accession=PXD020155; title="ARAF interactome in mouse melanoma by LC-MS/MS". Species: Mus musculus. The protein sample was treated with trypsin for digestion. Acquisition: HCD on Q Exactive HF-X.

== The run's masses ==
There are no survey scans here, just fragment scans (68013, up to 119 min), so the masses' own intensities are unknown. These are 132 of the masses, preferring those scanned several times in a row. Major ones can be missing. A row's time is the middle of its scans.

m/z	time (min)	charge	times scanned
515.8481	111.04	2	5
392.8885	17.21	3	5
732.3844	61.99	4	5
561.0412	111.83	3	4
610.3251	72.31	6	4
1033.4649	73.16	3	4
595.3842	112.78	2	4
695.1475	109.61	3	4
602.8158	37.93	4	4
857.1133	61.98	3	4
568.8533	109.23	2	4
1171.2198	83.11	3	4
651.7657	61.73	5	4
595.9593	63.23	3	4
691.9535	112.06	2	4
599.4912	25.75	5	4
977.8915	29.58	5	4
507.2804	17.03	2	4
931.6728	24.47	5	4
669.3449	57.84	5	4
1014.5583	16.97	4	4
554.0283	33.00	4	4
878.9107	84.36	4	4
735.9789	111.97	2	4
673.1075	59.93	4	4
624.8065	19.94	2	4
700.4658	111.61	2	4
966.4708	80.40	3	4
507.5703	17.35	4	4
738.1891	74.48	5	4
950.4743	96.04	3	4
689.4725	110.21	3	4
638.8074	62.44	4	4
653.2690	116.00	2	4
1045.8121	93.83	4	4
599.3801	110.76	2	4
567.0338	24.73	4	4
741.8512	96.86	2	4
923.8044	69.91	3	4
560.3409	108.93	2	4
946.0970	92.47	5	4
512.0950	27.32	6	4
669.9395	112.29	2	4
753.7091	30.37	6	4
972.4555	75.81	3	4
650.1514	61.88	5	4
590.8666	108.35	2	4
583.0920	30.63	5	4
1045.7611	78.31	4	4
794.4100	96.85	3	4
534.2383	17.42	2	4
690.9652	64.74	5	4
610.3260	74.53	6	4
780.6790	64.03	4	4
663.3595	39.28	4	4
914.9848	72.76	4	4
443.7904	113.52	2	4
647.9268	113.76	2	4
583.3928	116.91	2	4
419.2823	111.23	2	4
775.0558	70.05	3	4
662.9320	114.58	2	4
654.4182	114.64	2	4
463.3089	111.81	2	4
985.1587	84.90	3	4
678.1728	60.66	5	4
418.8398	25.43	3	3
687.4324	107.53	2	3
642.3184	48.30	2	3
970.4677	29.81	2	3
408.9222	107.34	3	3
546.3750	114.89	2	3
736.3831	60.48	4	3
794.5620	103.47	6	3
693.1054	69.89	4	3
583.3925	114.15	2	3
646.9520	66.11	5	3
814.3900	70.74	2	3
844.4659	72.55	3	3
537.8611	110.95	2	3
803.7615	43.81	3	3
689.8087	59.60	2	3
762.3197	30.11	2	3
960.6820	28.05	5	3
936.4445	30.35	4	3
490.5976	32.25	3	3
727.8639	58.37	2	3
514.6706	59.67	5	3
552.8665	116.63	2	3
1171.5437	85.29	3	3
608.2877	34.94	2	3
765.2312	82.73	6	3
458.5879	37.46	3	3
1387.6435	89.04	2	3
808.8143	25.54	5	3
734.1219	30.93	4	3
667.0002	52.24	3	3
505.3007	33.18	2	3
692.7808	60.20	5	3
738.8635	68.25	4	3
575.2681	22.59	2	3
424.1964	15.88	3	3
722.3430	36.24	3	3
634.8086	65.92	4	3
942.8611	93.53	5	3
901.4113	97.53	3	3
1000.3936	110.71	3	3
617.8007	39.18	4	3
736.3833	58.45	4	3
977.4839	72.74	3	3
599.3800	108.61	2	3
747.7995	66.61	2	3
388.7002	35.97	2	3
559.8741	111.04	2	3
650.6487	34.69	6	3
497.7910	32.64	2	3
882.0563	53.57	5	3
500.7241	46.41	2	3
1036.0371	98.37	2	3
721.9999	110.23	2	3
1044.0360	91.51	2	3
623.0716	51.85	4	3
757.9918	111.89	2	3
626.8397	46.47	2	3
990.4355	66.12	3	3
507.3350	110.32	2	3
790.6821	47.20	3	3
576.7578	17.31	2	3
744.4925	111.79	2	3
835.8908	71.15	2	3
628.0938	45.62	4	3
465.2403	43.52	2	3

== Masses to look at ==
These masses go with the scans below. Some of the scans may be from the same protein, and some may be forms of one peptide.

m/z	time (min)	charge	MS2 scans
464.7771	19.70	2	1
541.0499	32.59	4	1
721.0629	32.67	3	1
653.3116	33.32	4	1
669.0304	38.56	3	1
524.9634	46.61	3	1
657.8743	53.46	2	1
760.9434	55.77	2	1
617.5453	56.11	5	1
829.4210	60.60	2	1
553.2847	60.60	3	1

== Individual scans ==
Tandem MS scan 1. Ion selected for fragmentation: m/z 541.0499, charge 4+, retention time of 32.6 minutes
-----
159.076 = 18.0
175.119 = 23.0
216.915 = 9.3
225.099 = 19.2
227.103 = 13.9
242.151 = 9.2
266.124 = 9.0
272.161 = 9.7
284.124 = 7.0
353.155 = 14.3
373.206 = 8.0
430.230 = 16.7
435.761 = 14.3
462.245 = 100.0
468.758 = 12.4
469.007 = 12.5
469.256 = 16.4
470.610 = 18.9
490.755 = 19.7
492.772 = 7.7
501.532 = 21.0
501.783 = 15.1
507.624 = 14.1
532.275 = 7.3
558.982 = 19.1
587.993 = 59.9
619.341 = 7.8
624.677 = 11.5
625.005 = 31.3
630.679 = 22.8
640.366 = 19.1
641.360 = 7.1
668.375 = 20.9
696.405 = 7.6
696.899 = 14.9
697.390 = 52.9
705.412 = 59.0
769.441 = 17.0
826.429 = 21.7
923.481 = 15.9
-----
Match: SALQSHQPVARPVAMGLSRR (90%)
From: PHD and RING finger domain-containing protein 1 (Phrf1, A6H619)
Peaks accounted for:
-----
159.076 = 18.0 "b_2"
175.119 = 23.0 "y_1"
216.915 = 9.3 "?"
225.099 = 19.2 "?"
227.103 = 13.9 "?"
242.151 = 9.2 "?"
266.124 = 9.0 "?"
272.161 = 9.7 "b_3"
284.124 = 7.0 "?"
353.155 = 14.3 "internal QSH"
373.206 = 8.0 "?"
430.230 = 16.7 "?"
435.761 = 14.3 "?"
462.245 = 100.0 "internal HQPV"
468.758 = 12.4 "?"
469.007 = 12.5 "?"
469.256 = 16.4 "?"
470.610 = 18.9 "y_13^3"
490.755 = 19.7 "?"
492.772 = 7.7 "?"
501.532 = 21.0 "y_18^4"
501.783 = 15.1 "y_18^4 isotope"
507.624 = 14.1 "?"
532.275 = 7.3 "?"
558.982 = 19.1 "y_15^3"
587.993 = 59.9 "y_16^3"
619.341 = 7.8 "?"
624.677 = 11.5 "?"
625.005 = 31.3 "?"
630.679 = 22.8 "y_17^3"
640.366 = 19.1 "?"
641.360 = 7.1 "?"
668.375 = 20.9 "y_18^3"
696.405 = 7.6 "y_13-18^2"
696.899 = 14.9 "y_13-17^2"
697.390 = 52.9 "?"
705.412 = 59.0 "y_13^2"
769.441 = 17.0 "y_14^2"
826.429 = 21.7 "?"
923.481 = 15.9 "?"
-----
Probably co-isolated: TGPEGPLGPEK [z=2] - 373.206: y_3; 430.230: y_4; 640.366: y_6; 697.390: y_7; 826.429: y_8; 923.481: y_9

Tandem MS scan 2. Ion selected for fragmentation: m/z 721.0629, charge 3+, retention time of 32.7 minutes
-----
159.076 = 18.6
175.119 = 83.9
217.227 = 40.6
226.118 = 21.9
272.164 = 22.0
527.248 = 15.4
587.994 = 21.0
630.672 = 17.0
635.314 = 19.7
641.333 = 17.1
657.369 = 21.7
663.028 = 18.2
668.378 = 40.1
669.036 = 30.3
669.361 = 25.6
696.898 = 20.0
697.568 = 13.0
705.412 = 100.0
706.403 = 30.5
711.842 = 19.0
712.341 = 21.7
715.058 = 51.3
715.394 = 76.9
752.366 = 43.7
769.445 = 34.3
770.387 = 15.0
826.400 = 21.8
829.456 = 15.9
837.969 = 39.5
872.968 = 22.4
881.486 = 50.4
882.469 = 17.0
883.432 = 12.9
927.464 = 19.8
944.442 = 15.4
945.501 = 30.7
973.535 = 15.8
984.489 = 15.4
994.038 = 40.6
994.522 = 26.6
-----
The same neutral mass as scan 1, at another charge and at about the same time. Recurring here: scan 1's b_2, b_3, y_1, y_13^2, y_14^2 and y_18^3.
Match: SALQSHQPVARPVAMGLSRR (90%)
From: PHD and RING finger domain-containing protein 1 (Phrf1, A6H619)
Peaks accounted for:
-----
159.076 = 18.6 "b_2"
175.119 = 83.9 "y_1"
217.227 = 40.6 "?"
226.118 = 21.9 "internal QP"
272.164 = 22.0 "b_3"
527.248 = 15.4 "?"
587.994 = 21.0 "?"
630.672 = 17.0 "?"
635.314 = 19.7 "?"
641.333 = 17.1 "?"
657.369 = 21.7 "?"
663.028 = 18.2 "?"
668.378 = 40.1 "y_18^3"
669.036 = 30.3 "?"
669.361 = 25.6 "?"
696.898 = 20.0 "y_13-17^2"
697.568 = 13.0 "?"
705.412 = 100.0 "y_13^2"
706.403 = 30.5 "?"
711.842 = 19.0 "?"
712.341 = 21.7 "?"
715.058 = 51.3 "parent-18^3"
715.394 = 76.9 "parent-17^3"
752.366 = 43.7 "b_7"
769.445 = 34.3 "y_14^2"
770.387 = 15.0 "?"
826.400 = 21.8 "?"
829.456 = 15.9 "y_15-17^2"
837.969 = 39.5 "y_15^2"
872.968 = 22.4 "y_16-17^2"
881.486 = 50.4 "y_16^2"
882.469 = 17.0 "?"
883.432 = 12.9 "?"
927.464 = 19.8 "?"
944.442 = 15.4 "?"
945.501 = 30.7 "?"
973.535 = 15.8 "?"
984.489 = 15.4 "?"
994.038 = 40.6 "b_19^2"
994.522 = 26.6 "?"
-----

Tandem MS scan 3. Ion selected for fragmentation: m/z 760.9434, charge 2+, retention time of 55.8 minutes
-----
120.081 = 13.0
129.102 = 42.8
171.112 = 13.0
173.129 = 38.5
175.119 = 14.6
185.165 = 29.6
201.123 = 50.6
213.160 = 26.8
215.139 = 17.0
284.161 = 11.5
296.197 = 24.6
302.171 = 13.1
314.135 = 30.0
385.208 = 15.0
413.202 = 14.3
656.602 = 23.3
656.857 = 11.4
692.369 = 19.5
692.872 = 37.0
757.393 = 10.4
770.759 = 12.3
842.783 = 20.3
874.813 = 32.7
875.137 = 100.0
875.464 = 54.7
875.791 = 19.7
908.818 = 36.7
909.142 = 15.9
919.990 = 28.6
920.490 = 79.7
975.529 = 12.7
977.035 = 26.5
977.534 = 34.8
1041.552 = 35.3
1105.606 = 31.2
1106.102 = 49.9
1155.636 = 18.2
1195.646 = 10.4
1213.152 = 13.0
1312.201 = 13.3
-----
Match: IVLSQVNEIQKHI (60%); LTNLALRRNFFR (5%)
From: Keratin, type I cytoskeletal 23 (Krt23, Q99PS0) (or a close relative), a common contaminant, if the peptide is right
Fragments explained for the leading candidate:
-----
120.081 = 13.0 "?"
129.102 = 42.8 "?"
171.112 = 13.0 "?"
173.129 = 38.5 "?"
175.119 = 14.6 "?"
185.165 = 29.6 "a_2"
201.123 = 50.6 "?"
213.160 = 26.8 "b_2"
215.139 = 17.0 "?"
284.161 = 11.5 "?"
296.197 = 24.6 "?"
302.171 = 13.1 "?"
314.135 = 30.0 "?"
385.208 = 15.0 "?"
413.202 = 14.3 "?"
656.602 = 23.3 "?"
656.857 = 11.4 "?"
692.369 = 19.5 "?"
692.872 = 37.0 "?"
757.393 = 10.4 "?"
770.759 = 12.3 "?"
842.783 = 20.3 "?"
874.813 = 32.7 "?"
875.137 = 100.0 "?"
875.464 = 54.7 "?"
875.791 = 19.7 "?"
908.818 = 36.7 "?"
909.142 = 15.9 "?"
919.990 = 28.6 "?"
920.490 = 79.7 "?"
975.529 = 12.7 "?"
977.035 = 26.5 "?"
977.534 = 34.8 "?"
1041.552 = 35.3 "?"
1105.606 = 31.2 "?"
1106.102 = 49.9 "?"
1155.636 = 18.2 "?"
1195.646 = 10.4 "y_10"
1213.152 = 13.0 "?"
1312.201 = 13.3 "?"
-----

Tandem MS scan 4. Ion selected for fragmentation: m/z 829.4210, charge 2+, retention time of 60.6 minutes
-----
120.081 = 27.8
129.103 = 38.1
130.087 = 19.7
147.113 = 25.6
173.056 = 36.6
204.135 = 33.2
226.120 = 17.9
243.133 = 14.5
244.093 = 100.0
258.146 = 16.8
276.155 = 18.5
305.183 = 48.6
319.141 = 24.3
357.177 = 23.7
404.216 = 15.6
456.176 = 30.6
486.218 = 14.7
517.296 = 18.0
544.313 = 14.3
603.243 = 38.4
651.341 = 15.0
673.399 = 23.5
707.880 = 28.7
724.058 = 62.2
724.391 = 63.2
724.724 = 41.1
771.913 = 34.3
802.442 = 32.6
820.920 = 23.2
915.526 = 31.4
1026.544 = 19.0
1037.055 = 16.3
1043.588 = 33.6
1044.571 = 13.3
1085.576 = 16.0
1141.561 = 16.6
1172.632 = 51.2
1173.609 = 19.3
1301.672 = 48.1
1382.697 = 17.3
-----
Match: DGALEEQIERLQEK (99%)
From: Nuclear cap-binding protein subunit 1 (Ncbp1, Q3UYV9)
Peaks accounted for:
-----
120.081 = 27.8 "?"
129.103 = 38.1 "y_1-18"
130.087 = 19.7 "y_1-17"
147.113 = 25.6 "y_1"
173.056 = 36.6 "b_2"
204.135 = 33.2 "?"
226.120 = 17.9 "?"
243.133 = 14.5 "internal LE"
244.093 = 100.0 "b_3"
258.146 = 16.8 "y_2-18"
276.155 = 18.5 "y_2"
305.183 = 48.6 "?"
319.141 = 24.3 "?"
357.177 = 23.7 "b_4"
404.216 = 15.6 "y_3"
456.176 = 30.6 "?"
486.218 = 14.7 "b_5"
517.296 = 18.0 "y_4"
544.313 = 14.3 "?"
603.243 = 38.4 "?"
651.341 = 15.0 "y_10^2"
673.399 = 23.5 "y_5"
707.880 = 28.7 "y_11^2"
724.058 = 62.2 "?"
724.391 = 63.2 "?"
724.724 = 41.1 "?"
771.913 = 34.3 "y_13^2"
802.442 = 32.6 "y_6"
820.920 = 23.2 "parent-17^2"
915.526 = 31.4 "y_7"
1026.544 = 19.0 "?"
1037.055 = 16.3 "?"
1043.588 = 33.6 "y_8"
1044.571 = 13.3 "?"
1085.576 = 16.0 "?"
1141.561 = 16.6 "b_10"
1172.632 = 51.2 "y_9"
1173.609 = 19.3 "?"
1301.672 = 48.1 "y_10"
1382.697 = 17.3 "b_12"
-----

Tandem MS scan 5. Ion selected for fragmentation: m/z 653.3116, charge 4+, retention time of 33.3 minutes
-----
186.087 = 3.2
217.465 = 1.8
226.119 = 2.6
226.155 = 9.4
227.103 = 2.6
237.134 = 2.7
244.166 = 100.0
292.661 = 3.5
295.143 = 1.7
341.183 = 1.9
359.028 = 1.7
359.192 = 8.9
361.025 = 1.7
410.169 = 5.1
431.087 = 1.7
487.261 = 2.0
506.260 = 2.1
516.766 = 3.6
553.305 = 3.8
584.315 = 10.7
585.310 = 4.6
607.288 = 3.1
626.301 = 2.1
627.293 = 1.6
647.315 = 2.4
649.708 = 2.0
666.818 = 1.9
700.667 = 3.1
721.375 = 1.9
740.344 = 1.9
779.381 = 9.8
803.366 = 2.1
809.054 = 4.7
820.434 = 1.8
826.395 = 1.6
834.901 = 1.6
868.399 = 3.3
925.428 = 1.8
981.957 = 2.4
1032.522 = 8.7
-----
Match: ANPEVHNYQPQYHPDVHPSQPR (99%)
From: Band 4.1-like protein 4B (Epb41l4b, Q9JMC8)
Peaks accounted for:
-----
186.087 = 3.2 "b_2"
217.465 = 1.8 "?"
226.119 = 2.6 "?"
226.155 = 9.4 "?"
227.103 = 2.6 "?"
237.134 = 2.7 "?"
244.166 = 100.0 "?"
292.661 = 3.5 "y_5^2"
295.143 = 1.7 "?"
341.183 = 1.9 "?"
359.028 = 1.7 "?"
359.192 = 8.9 "?"
361.025 = 1.7 "?"
410.169 = 5.1 "?"
431.087 = 1.7 "?"
487.261 = 2.0 "y_4"
506.260 = 2.1 "?"
516.766 = 3.6 "y_9^2"
553.305 = 3.8 "?"
584.315 = 10.7 "y_5"
585.310 = 4.6 "?"
607.288 = 3.1 "?"
626.301 = 2.1 "?"
627.293 = 1.6 "?"
647.315 = 2.4 "?"
649.708 = 2.0 "?"
666.818 = 1.9 "y_11^2"
700.667 = 3.1 "y_17^3"
721.375 = 1.9 "y_6"
740.344 = 1.9 "?"
779.381 = 9.8 "y_13^2"
803.366 = 2.1 "?"
809.054 = 4.7 "y_20^3"
820.434 = 1.8 "y_7"
826.395 = 1.6 "?"
834.901 = 1.6 "y_14-17^2"
868.399 = 3.3 "?"
925.428 = 1.8 "b_8"
981.957 = 2.4 "y_16^2"
1032.522 = 8.7 "y_9"
-----

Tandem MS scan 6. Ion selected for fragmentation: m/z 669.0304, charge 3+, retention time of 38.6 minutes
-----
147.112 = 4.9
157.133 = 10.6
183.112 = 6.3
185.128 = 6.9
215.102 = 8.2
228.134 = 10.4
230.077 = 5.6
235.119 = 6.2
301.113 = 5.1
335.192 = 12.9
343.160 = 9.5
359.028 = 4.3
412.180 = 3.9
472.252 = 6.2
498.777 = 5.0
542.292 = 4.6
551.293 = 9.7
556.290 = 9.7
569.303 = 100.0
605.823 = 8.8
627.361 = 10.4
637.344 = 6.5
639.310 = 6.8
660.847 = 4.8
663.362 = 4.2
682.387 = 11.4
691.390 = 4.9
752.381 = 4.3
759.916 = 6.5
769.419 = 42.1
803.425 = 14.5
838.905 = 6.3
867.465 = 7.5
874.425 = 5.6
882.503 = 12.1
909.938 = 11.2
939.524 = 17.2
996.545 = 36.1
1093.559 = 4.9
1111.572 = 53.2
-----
Relative to scan 2, this peptide measures about 156.10 Da lighter. Shared peaks include that scan's b_7. Moved by the same mass, divided by the ion's charge: scan 2's y_13^2 to 627.361 (y_12^2 here), y_14^2 to 691.390 (y_13^2 here), y_15^2 to 759.916 (y_14^2 here), y_16^2 to 803.425 (y_15^2 here).
Match: SALQSHQPVARPVAMGLSR (90%)
From: PHD and RING finger domain-containing protein 1 (Phrf1, A6H619)
Peaks accounted for:
-----
147.112 = 4.9 "?"
157.133 = 10.6 "?"
183.112 = 6.3 "?"
185.128 = 6.9 "?"
215.102 = 8.2 "?"
228.134 = 10.4 "?"
230.077 = 5.6 "?"
235.119 = 6.2 "?"
301.113 = 5.1 "?"
335.192 = 12.9 "?"
343.160 = 9.5 "?"
359.028 = 4.3 "?"
412.180 = 3.9 "?"
472.252 = 6.2 "?"
498.777 = 5.0 "?"
542.292 = 4.6 "?"
551.293 = 9.7 "?"
556.290 = 9.7 "?"
569.303 = 100.0 "?"
605.823 = 8.8 "?"
627.361 = 10.4 "y_12^2"
637.344 = 6.5 "?"
639.310 = 6.8 "?"
660.847 = 4.8 "?"
663.362 = 4.2 "parent-17^3"
682.387 = 11.4 "y_13-18^2"
691.390 = 4.9 "y_13^2"
752.381 = 4.3 "b_7"
759.916 = 6.5 "y_14^2"
769.419 = 42.1 "?"
803.425 = 14.5 "y_15^2"
838.905 = 6.3 "?"
867.465 = 7.5 "y_16^2"
874.425 = 5.6 "?"
882.503 = 12.1 "?"
909.938 = 11.2 "?"
939.524 = 17.2 "?"
996.545 = 36.1 "?"
1093.559 = 4.9 "?"
1111.572 = 53.2 "?"
-----
Probably co-isolated: GAVDGGLSIPHSTK [z=2] - 147.112: y_1; 228.134: b_3; 335.192: y_3; 343.160: b_4; 472.252: y_4; 569.303: y_5; 769.419: y_7; 882.503: y_8; 939.524: y_9; 996.545: y_10; 1111.572: y_11

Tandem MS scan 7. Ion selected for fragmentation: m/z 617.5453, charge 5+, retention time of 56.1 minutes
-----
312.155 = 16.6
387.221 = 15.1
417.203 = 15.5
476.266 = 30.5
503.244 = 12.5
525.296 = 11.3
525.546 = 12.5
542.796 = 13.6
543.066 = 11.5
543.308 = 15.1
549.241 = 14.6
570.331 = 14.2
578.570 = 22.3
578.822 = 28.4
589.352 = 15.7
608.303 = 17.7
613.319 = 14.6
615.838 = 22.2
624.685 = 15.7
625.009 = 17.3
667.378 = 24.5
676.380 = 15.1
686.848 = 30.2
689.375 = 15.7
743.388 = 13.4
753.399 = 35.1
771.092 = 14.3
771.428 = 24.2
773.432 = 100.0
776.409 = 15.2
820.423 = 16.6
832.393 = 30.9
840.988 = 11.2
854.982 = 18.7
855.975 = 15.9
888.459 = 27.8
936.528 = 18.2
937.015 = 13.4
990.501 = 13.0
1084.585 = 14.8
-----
Match: TLGLRRPVRGTSMPSVYKPVDPSLGLMR (90%)
From: PHD and RING finger domain-containing protein 1 (Phrf1, A6H619)
Peaks accounted for:
-----
312.155 = 16.6 "internal PVD"
387.221 = 15.1 "y_7^2"
417.203 = 15.5 "?"
476.266 = 30.5 "y_4"
503.244 = 12.5 "?"
525.296 = 11.3 "?"
525.546 = 12.5 "?"
542.796 = 13.6 "y_10^2"
543.066 = 11.5 "?"
543.308 = 15.1 "?"
549.241 = 14.6 "?"
570.331 = 14.2 "b_16^3"
578.570 = 22.3 "?"
578.822 = 28.4 "?"
589.352 = 15.7 "y_5"
608.303 = 17.7 "?"
613.319 = 14.6 "?"
615.838 = 22.2 "?"
624.685 = 15.7 "b_17^3"
625.009 = 17.3 "?"
667.378 = 24.5 "b_18^3"
676.380 = 15.1 "y_6"
686.848 = 30.2 "?"
689.375 = 15.7 "?"
743.388 = 13.4 "?"
753.399 = 35.1 "?"
771.092 = 14.3 "b_21^3"
771.428 = 24.2 "b_21^3 isotope"
773.432 = 100.0 "y_7"
776.409 = 15.2 "?"
820.423 = 16.6 "?"
832.393 = 30.9 "?"
840.988 = 11.2 "?"
854.982 = 18.7 "b_16^2"
855.975 = 15.9 "?"
888.459 = 27.8 "y_8"
936.528 = 18.2 "b_17^2"
937.015 = 13.4 "?"
990.501 = 13.0 "?"
1084.585 = 14.8 "y_10"
-----

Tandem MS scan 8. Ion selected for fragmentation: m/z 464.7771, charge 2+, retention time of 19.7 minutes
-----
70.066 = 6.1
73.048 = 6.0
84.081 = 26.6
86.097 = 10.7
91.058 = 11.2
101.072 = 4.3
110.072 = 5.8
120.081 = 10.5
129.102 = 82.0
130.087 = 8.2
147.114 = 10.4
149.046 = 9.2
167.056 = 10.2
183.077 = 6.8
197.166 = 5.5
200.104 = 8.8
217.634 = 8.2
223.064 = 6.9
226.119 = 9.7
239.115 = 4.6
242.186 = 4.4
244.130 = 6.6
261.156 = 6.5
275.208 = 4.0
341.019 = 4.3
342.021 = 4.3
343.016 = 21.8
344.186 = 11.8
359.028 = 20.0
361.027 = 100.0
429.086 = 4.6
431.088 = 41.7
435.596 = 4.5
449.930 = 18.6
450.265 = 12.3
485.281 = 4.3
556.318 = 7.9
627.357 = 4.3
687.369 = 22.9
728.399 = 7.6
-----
Match: KIPVENTK (70%)
From: PHD and RING finger domain-containing protein 1 (Phrf1, A6H619), if the peptide is right
Peaks accounted for:
-----
70.066 = 6.1 "immonium P"
73.048 = 6.0 "?"
84.081 = 26.6 "immonium K-17"
86.097 = 10.7 "immonium L/I"
91.058 = 11.2 "?"
101.072 = 4.3 "?"
110.072 = 5.8 "?"
120.081 = 10.5 "?"
129.102 = 82.0 "y_1-18"
130.087 = 8.2 "y_1-17"
147.114 = 10.4 "y_1"
149.046 = 9.2 "?"
167.056 = 10.2 "?"
183.077 = 6.8 "?"
197.166 = 5.5 "?"
200.104 = 8.8 "?"
217.634 = 8.2 "?"
223.064 = 6.9 "?"
226.119 = 9.7 "?"
239.115 = 4.6 "?"
242.186 = 4.4 "b_2"
244.130 = 6.6 "?"
261.156 = 6.5 "?"
275.208 = 4.0 "?"
341.019 = 4.3 "?"
342.021 = 4.3 "?"
343.016 = 21.8 "?"
344.186 = 11.8 "y_6^2"
359.028 = 20.0 "?"
361.027 = 100.0 "?"
429.086 = 4.6 "?"
431.088 = 41.7 "?"
435.596 = 4.5 "?"
449.930 = 18.6 "?"
450.265 = 12.3 "?"
485.281 = 4.3 "?"
556.318 = 7.9 "?"
627.357 = 4.3 "?"
687.369 = 22.9 "y_6"
728.399 = 7.6 "?"
-----

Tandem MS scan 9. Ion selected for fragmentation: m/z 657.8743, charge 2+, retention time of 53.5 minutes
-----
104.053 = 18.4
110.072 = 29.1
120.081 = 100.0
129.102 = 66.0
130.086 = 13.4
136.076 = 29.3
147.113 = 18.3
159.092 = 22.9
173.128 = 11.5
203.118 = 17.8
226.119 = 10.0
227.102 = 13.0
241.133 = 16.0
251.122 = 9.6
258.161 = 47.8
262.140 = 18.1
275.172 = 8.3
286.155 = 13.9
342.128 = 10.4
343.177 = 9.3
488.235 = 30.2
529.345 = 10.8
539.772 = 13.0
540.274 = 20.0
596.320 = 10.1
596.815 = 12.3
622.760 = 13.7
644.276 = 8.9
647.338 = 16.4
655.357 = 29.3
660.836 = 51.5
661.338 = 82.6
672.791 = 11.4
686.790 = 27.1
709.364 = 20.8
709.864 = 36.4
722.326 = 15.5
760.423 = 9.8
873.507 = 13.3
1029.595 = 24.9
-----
Match: WVGVILDEAKGK (98%)
From: Dynactin subunit 1 (Dctn1, O08788)
Peaks accounted for:
-----
104.053 = 18.4 "?"
110.072 = 29.1 "?"
120.081 = 100.0 "?"
129.102 = 66.0 "y_1-18"
130.086 = 13.4 "y_1-17"
136.076 = 29.3 "?"
147.113 = 18.3 "y_1"
159.092 = 22.9 "immonium W"
173.128 = 11.5 "?"
203.118 = 17.8 "?"
226.119 = 10.0 "?"
227.102 = 13.0 "?"
241.133 = 16.0 "?"
251.122 = 9.6 "?"
258.161 = 47.8 "a_2"
262.140 = 18.1 "?"
275.172 = 8.3 "?"
286.155 = 13.9 "b_2"
342.128 = 10.4 "?"
343.177 = 9.3 "b_3"
488.235 = 30.2 "?"
529.345 = 10.8 "?"
539.772 = 13.0 "?"
540.274 = 20.0 "?"
596.320 = 10.1 "?"
596.815 = 12.3 "?"
622.760 = 13.7 "?"
644.276 = 8.9 "?"
647.338 = 16.4 "y_6"
655.357 = 29.3 "?"
660.836 = 51.5 "?"
661.338 = 82.6 "?"
672.791 = 11.4 "?"
686.790 = 27.1 "?"
709.364 = 20.8 "?"
709.864 = 36.4 "?"
722.326 = 15.5 "?"
760.423 = 9.8 "y_7"
873.507 = 13.3 "y_8"
1029.595 = 24.9 "y_10"
-----

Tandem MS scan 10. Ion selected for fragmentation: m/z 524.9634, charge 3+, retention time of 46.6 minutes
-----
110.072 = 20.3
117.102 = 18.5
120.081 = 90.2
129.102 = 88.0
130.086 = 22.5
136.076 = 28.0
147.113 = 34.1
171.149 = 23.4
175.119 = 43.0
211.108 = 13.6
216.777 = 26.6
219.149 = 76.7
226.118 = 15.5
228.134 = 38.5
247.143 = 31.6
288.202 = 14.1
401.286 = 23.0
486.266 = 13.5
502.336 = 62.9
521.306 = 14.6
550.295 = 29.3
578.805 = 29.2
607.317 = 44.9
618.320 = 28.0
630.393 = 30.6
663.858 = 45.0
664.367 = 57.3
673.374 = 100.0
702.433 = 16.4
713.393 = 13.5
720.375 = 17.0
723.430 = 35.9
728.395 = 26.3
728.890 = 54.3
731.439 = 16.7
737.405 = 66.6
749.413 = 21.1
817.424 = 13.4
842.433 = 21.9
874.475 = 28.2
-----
Match: VQTRLDETQTLLR (99%)
From: Dynactin subunit 1 (Dctn1, O08788)
Peaks accounted for:
-----
110.072 = 20.3 "?"
117.102 = 18.5 "?"
120.081 = 90.2 "?"
129.102 = 88.0 "?"
130.086 = 22.5 "?"
136.076 = 28.0 "?"
147.113 = 34.1 "?"
171.149 = 23.4 "?"
175.119 = 43.0 "y_1"
211.108 = 13.6 "b_2-17"
216.777 = 26.6 "?"
219.149 = 76.7 "?"
226.118 = 15.5 "?"
228.134 = 38.5 "b_2"
247.143 = 31.6 "?"
288.202 = 14.1 "y_2"
401.286 = 23.0 "y_3"
486.266 = 13.5 "internal TRLD"
502.336 = 62.9 "y_4"
521.306 = 14.6 "?"
550.295 = 29.3 "?"
578.805 = 29.2 "?"
607.317 = 44.9 "?"
618.320 = 28.0 "?"
630.393 = 30.6 "y_5"
663.858 = 45.0 "?"
664.367 = 57.3 "y_11-18^2"
673.374 = 100.0 "y_11^2"
702.433 = 16.4 "?"
713.393 = 13.5 "b_6"
720.375 = 17.0 "?"
723.430 = 35.9 "?"
728.395 = 26.3 "y_12-18^2"
728.890 = 54.3 "y_12-17^2"
731.439 = 16.7 "y_6"
737.405 = 66.6 "y_12^2"
749.413 = 21.1 "?"
817.424 = 13.4 "?"
842.433 = 21.9 "b_7"
874.475 = 28.2 "?"
-----

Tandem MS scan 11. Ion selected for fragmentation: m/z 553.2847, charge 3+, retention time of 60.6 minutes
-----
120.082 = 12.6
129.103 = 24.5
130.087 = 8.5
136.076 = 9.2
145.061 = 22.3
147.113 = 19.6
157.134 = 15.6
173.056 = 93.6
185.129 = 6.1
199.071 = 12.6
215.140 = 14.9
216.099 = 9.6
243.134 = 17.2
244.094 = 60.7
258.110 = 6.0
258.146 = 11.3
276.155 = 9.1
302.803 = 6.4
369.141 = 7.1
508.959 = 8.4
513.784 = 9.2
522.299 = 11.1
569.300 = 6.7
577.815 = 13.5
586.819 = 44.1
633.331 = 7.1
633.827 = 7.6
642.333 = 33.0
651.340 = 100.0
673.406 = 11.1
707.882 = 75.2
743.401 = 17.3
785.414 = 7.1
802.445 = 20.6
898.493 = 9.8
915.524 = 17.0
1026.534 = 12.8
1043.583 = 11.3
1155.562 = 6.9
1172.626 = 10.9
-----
Same neutral mass as scan 4, at another charge and at about the same time. Recurring here: that scan's y_2, y_5, y_6, y_7, y_8, y_9, y_10^2 and y_11^2.
Match: DGALEEQIERLQEK (99%)
From: Nuclear cap-binding protein subunit 1 (Ncbp1, Q3UYV9)
Peaks accounted for:
-----
120.082 = 12.6 "?"
129.103 = 24.5 "y_1-18"
130.087 = 8.5 "y_1-17"
136.076 = 9.2 "?"
145.061 = 22.3 "a_2"
147.113 = 19.6 "y_1"
157.134 = 15.6 "internal AL-28"
173.056 = 93.6 "b_2"
185.129 = 6.1 "internal AL"
199.071 = 12.6 "?"
215.140 = 14.9 "internal LE-28"
216.099 = 9.6 "a_3"
243.134 = 17.2 "internal LE"
244.094 = 60.7 "b_3"
258.110 = 6.0 "internal EQ"
258.146 = 11.3 "y_2-18"
276.155 = 9.1 "y_2"
302.803 = 6.4 "?"
369.141 = 7.1 "?"
508.959 = 8.4 "?"
513.784 = 9.2 "y_8-17^2"
522.299 = 11.1 "y_8^2"
569.300 = 6.7 "?"
577.815 = 13.5 "y_9-18^2"
586.819 = 44.1 "y_9^2"
633.331 = 7.1 "?"
633.827 = 7.6 "?"
642.333 = 33.0 "y_10-18^2"
651.340 = 100.0 "y_10^2"
673.406 = 11.1 "y_5"
707.882 = 75.2 "y_11^2"
743.401 = 17.3 "y_12^2"
785.414 = 7.1 "y_6-17"
802.445 = 20.6 "y_6"
898.493 = 9.8 "?"
915.524 = 17.0 "y_7"
1026.534 = 12.8 "?"
1043.583 = 11.3 "y_8"
1155.562 = 6.9 "?"
1172.626 = 10.9 "y_9"
-----

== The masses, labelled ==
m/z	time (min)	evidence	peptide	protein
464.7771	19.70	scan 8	KIPVENTK (uncertain)	Phrf1, if the peptide is right
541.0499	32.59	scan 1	SALQSHQPVARPVAMGLSRR	Phrf1
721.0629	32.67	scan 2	SALQSHQPVARPVAMGLSRR	Phrf1
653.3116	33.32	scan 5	ANPEVHNYQPQYHPDVHPSQPR	Epb41l4b
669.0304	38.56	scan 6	SALQSHQPVARPVAMGLSR	Phrf1
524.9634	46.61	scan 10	VQTRLDETQTLLR	Dctn1
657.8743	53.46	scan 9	WVGVILDEAKGK	Dctn1
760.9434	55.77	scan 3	IVLSQVNEIQKHI (uncertain)	Krt23 (or a close relative), a contaminant, if the peptide is right
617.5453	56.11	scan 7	TLGLRRPVRGTSMPSVYKPVDPSLGLMR	Phrf1
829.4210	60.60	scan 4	DGALEEQIERLQEK	Ncbp1
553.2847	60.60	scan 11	DGALEEQIERLQEK	Ncbp1

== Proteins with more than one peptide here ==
- Scans 1, 2, 6 and 7: 3 peptides of PHD and RING finger domain-containing protein 1 (Phrf1, A6H619). These scans cover residues 398-425 and 469-488 of its 1682 residues. Scan 8 may belong here too.
- Scans 9 and 10: 2 peptides of Dynactin subunit 1 (Dctn1, O08788). These scans cover residues 57-68 and 994-1006 of its 1281 residues.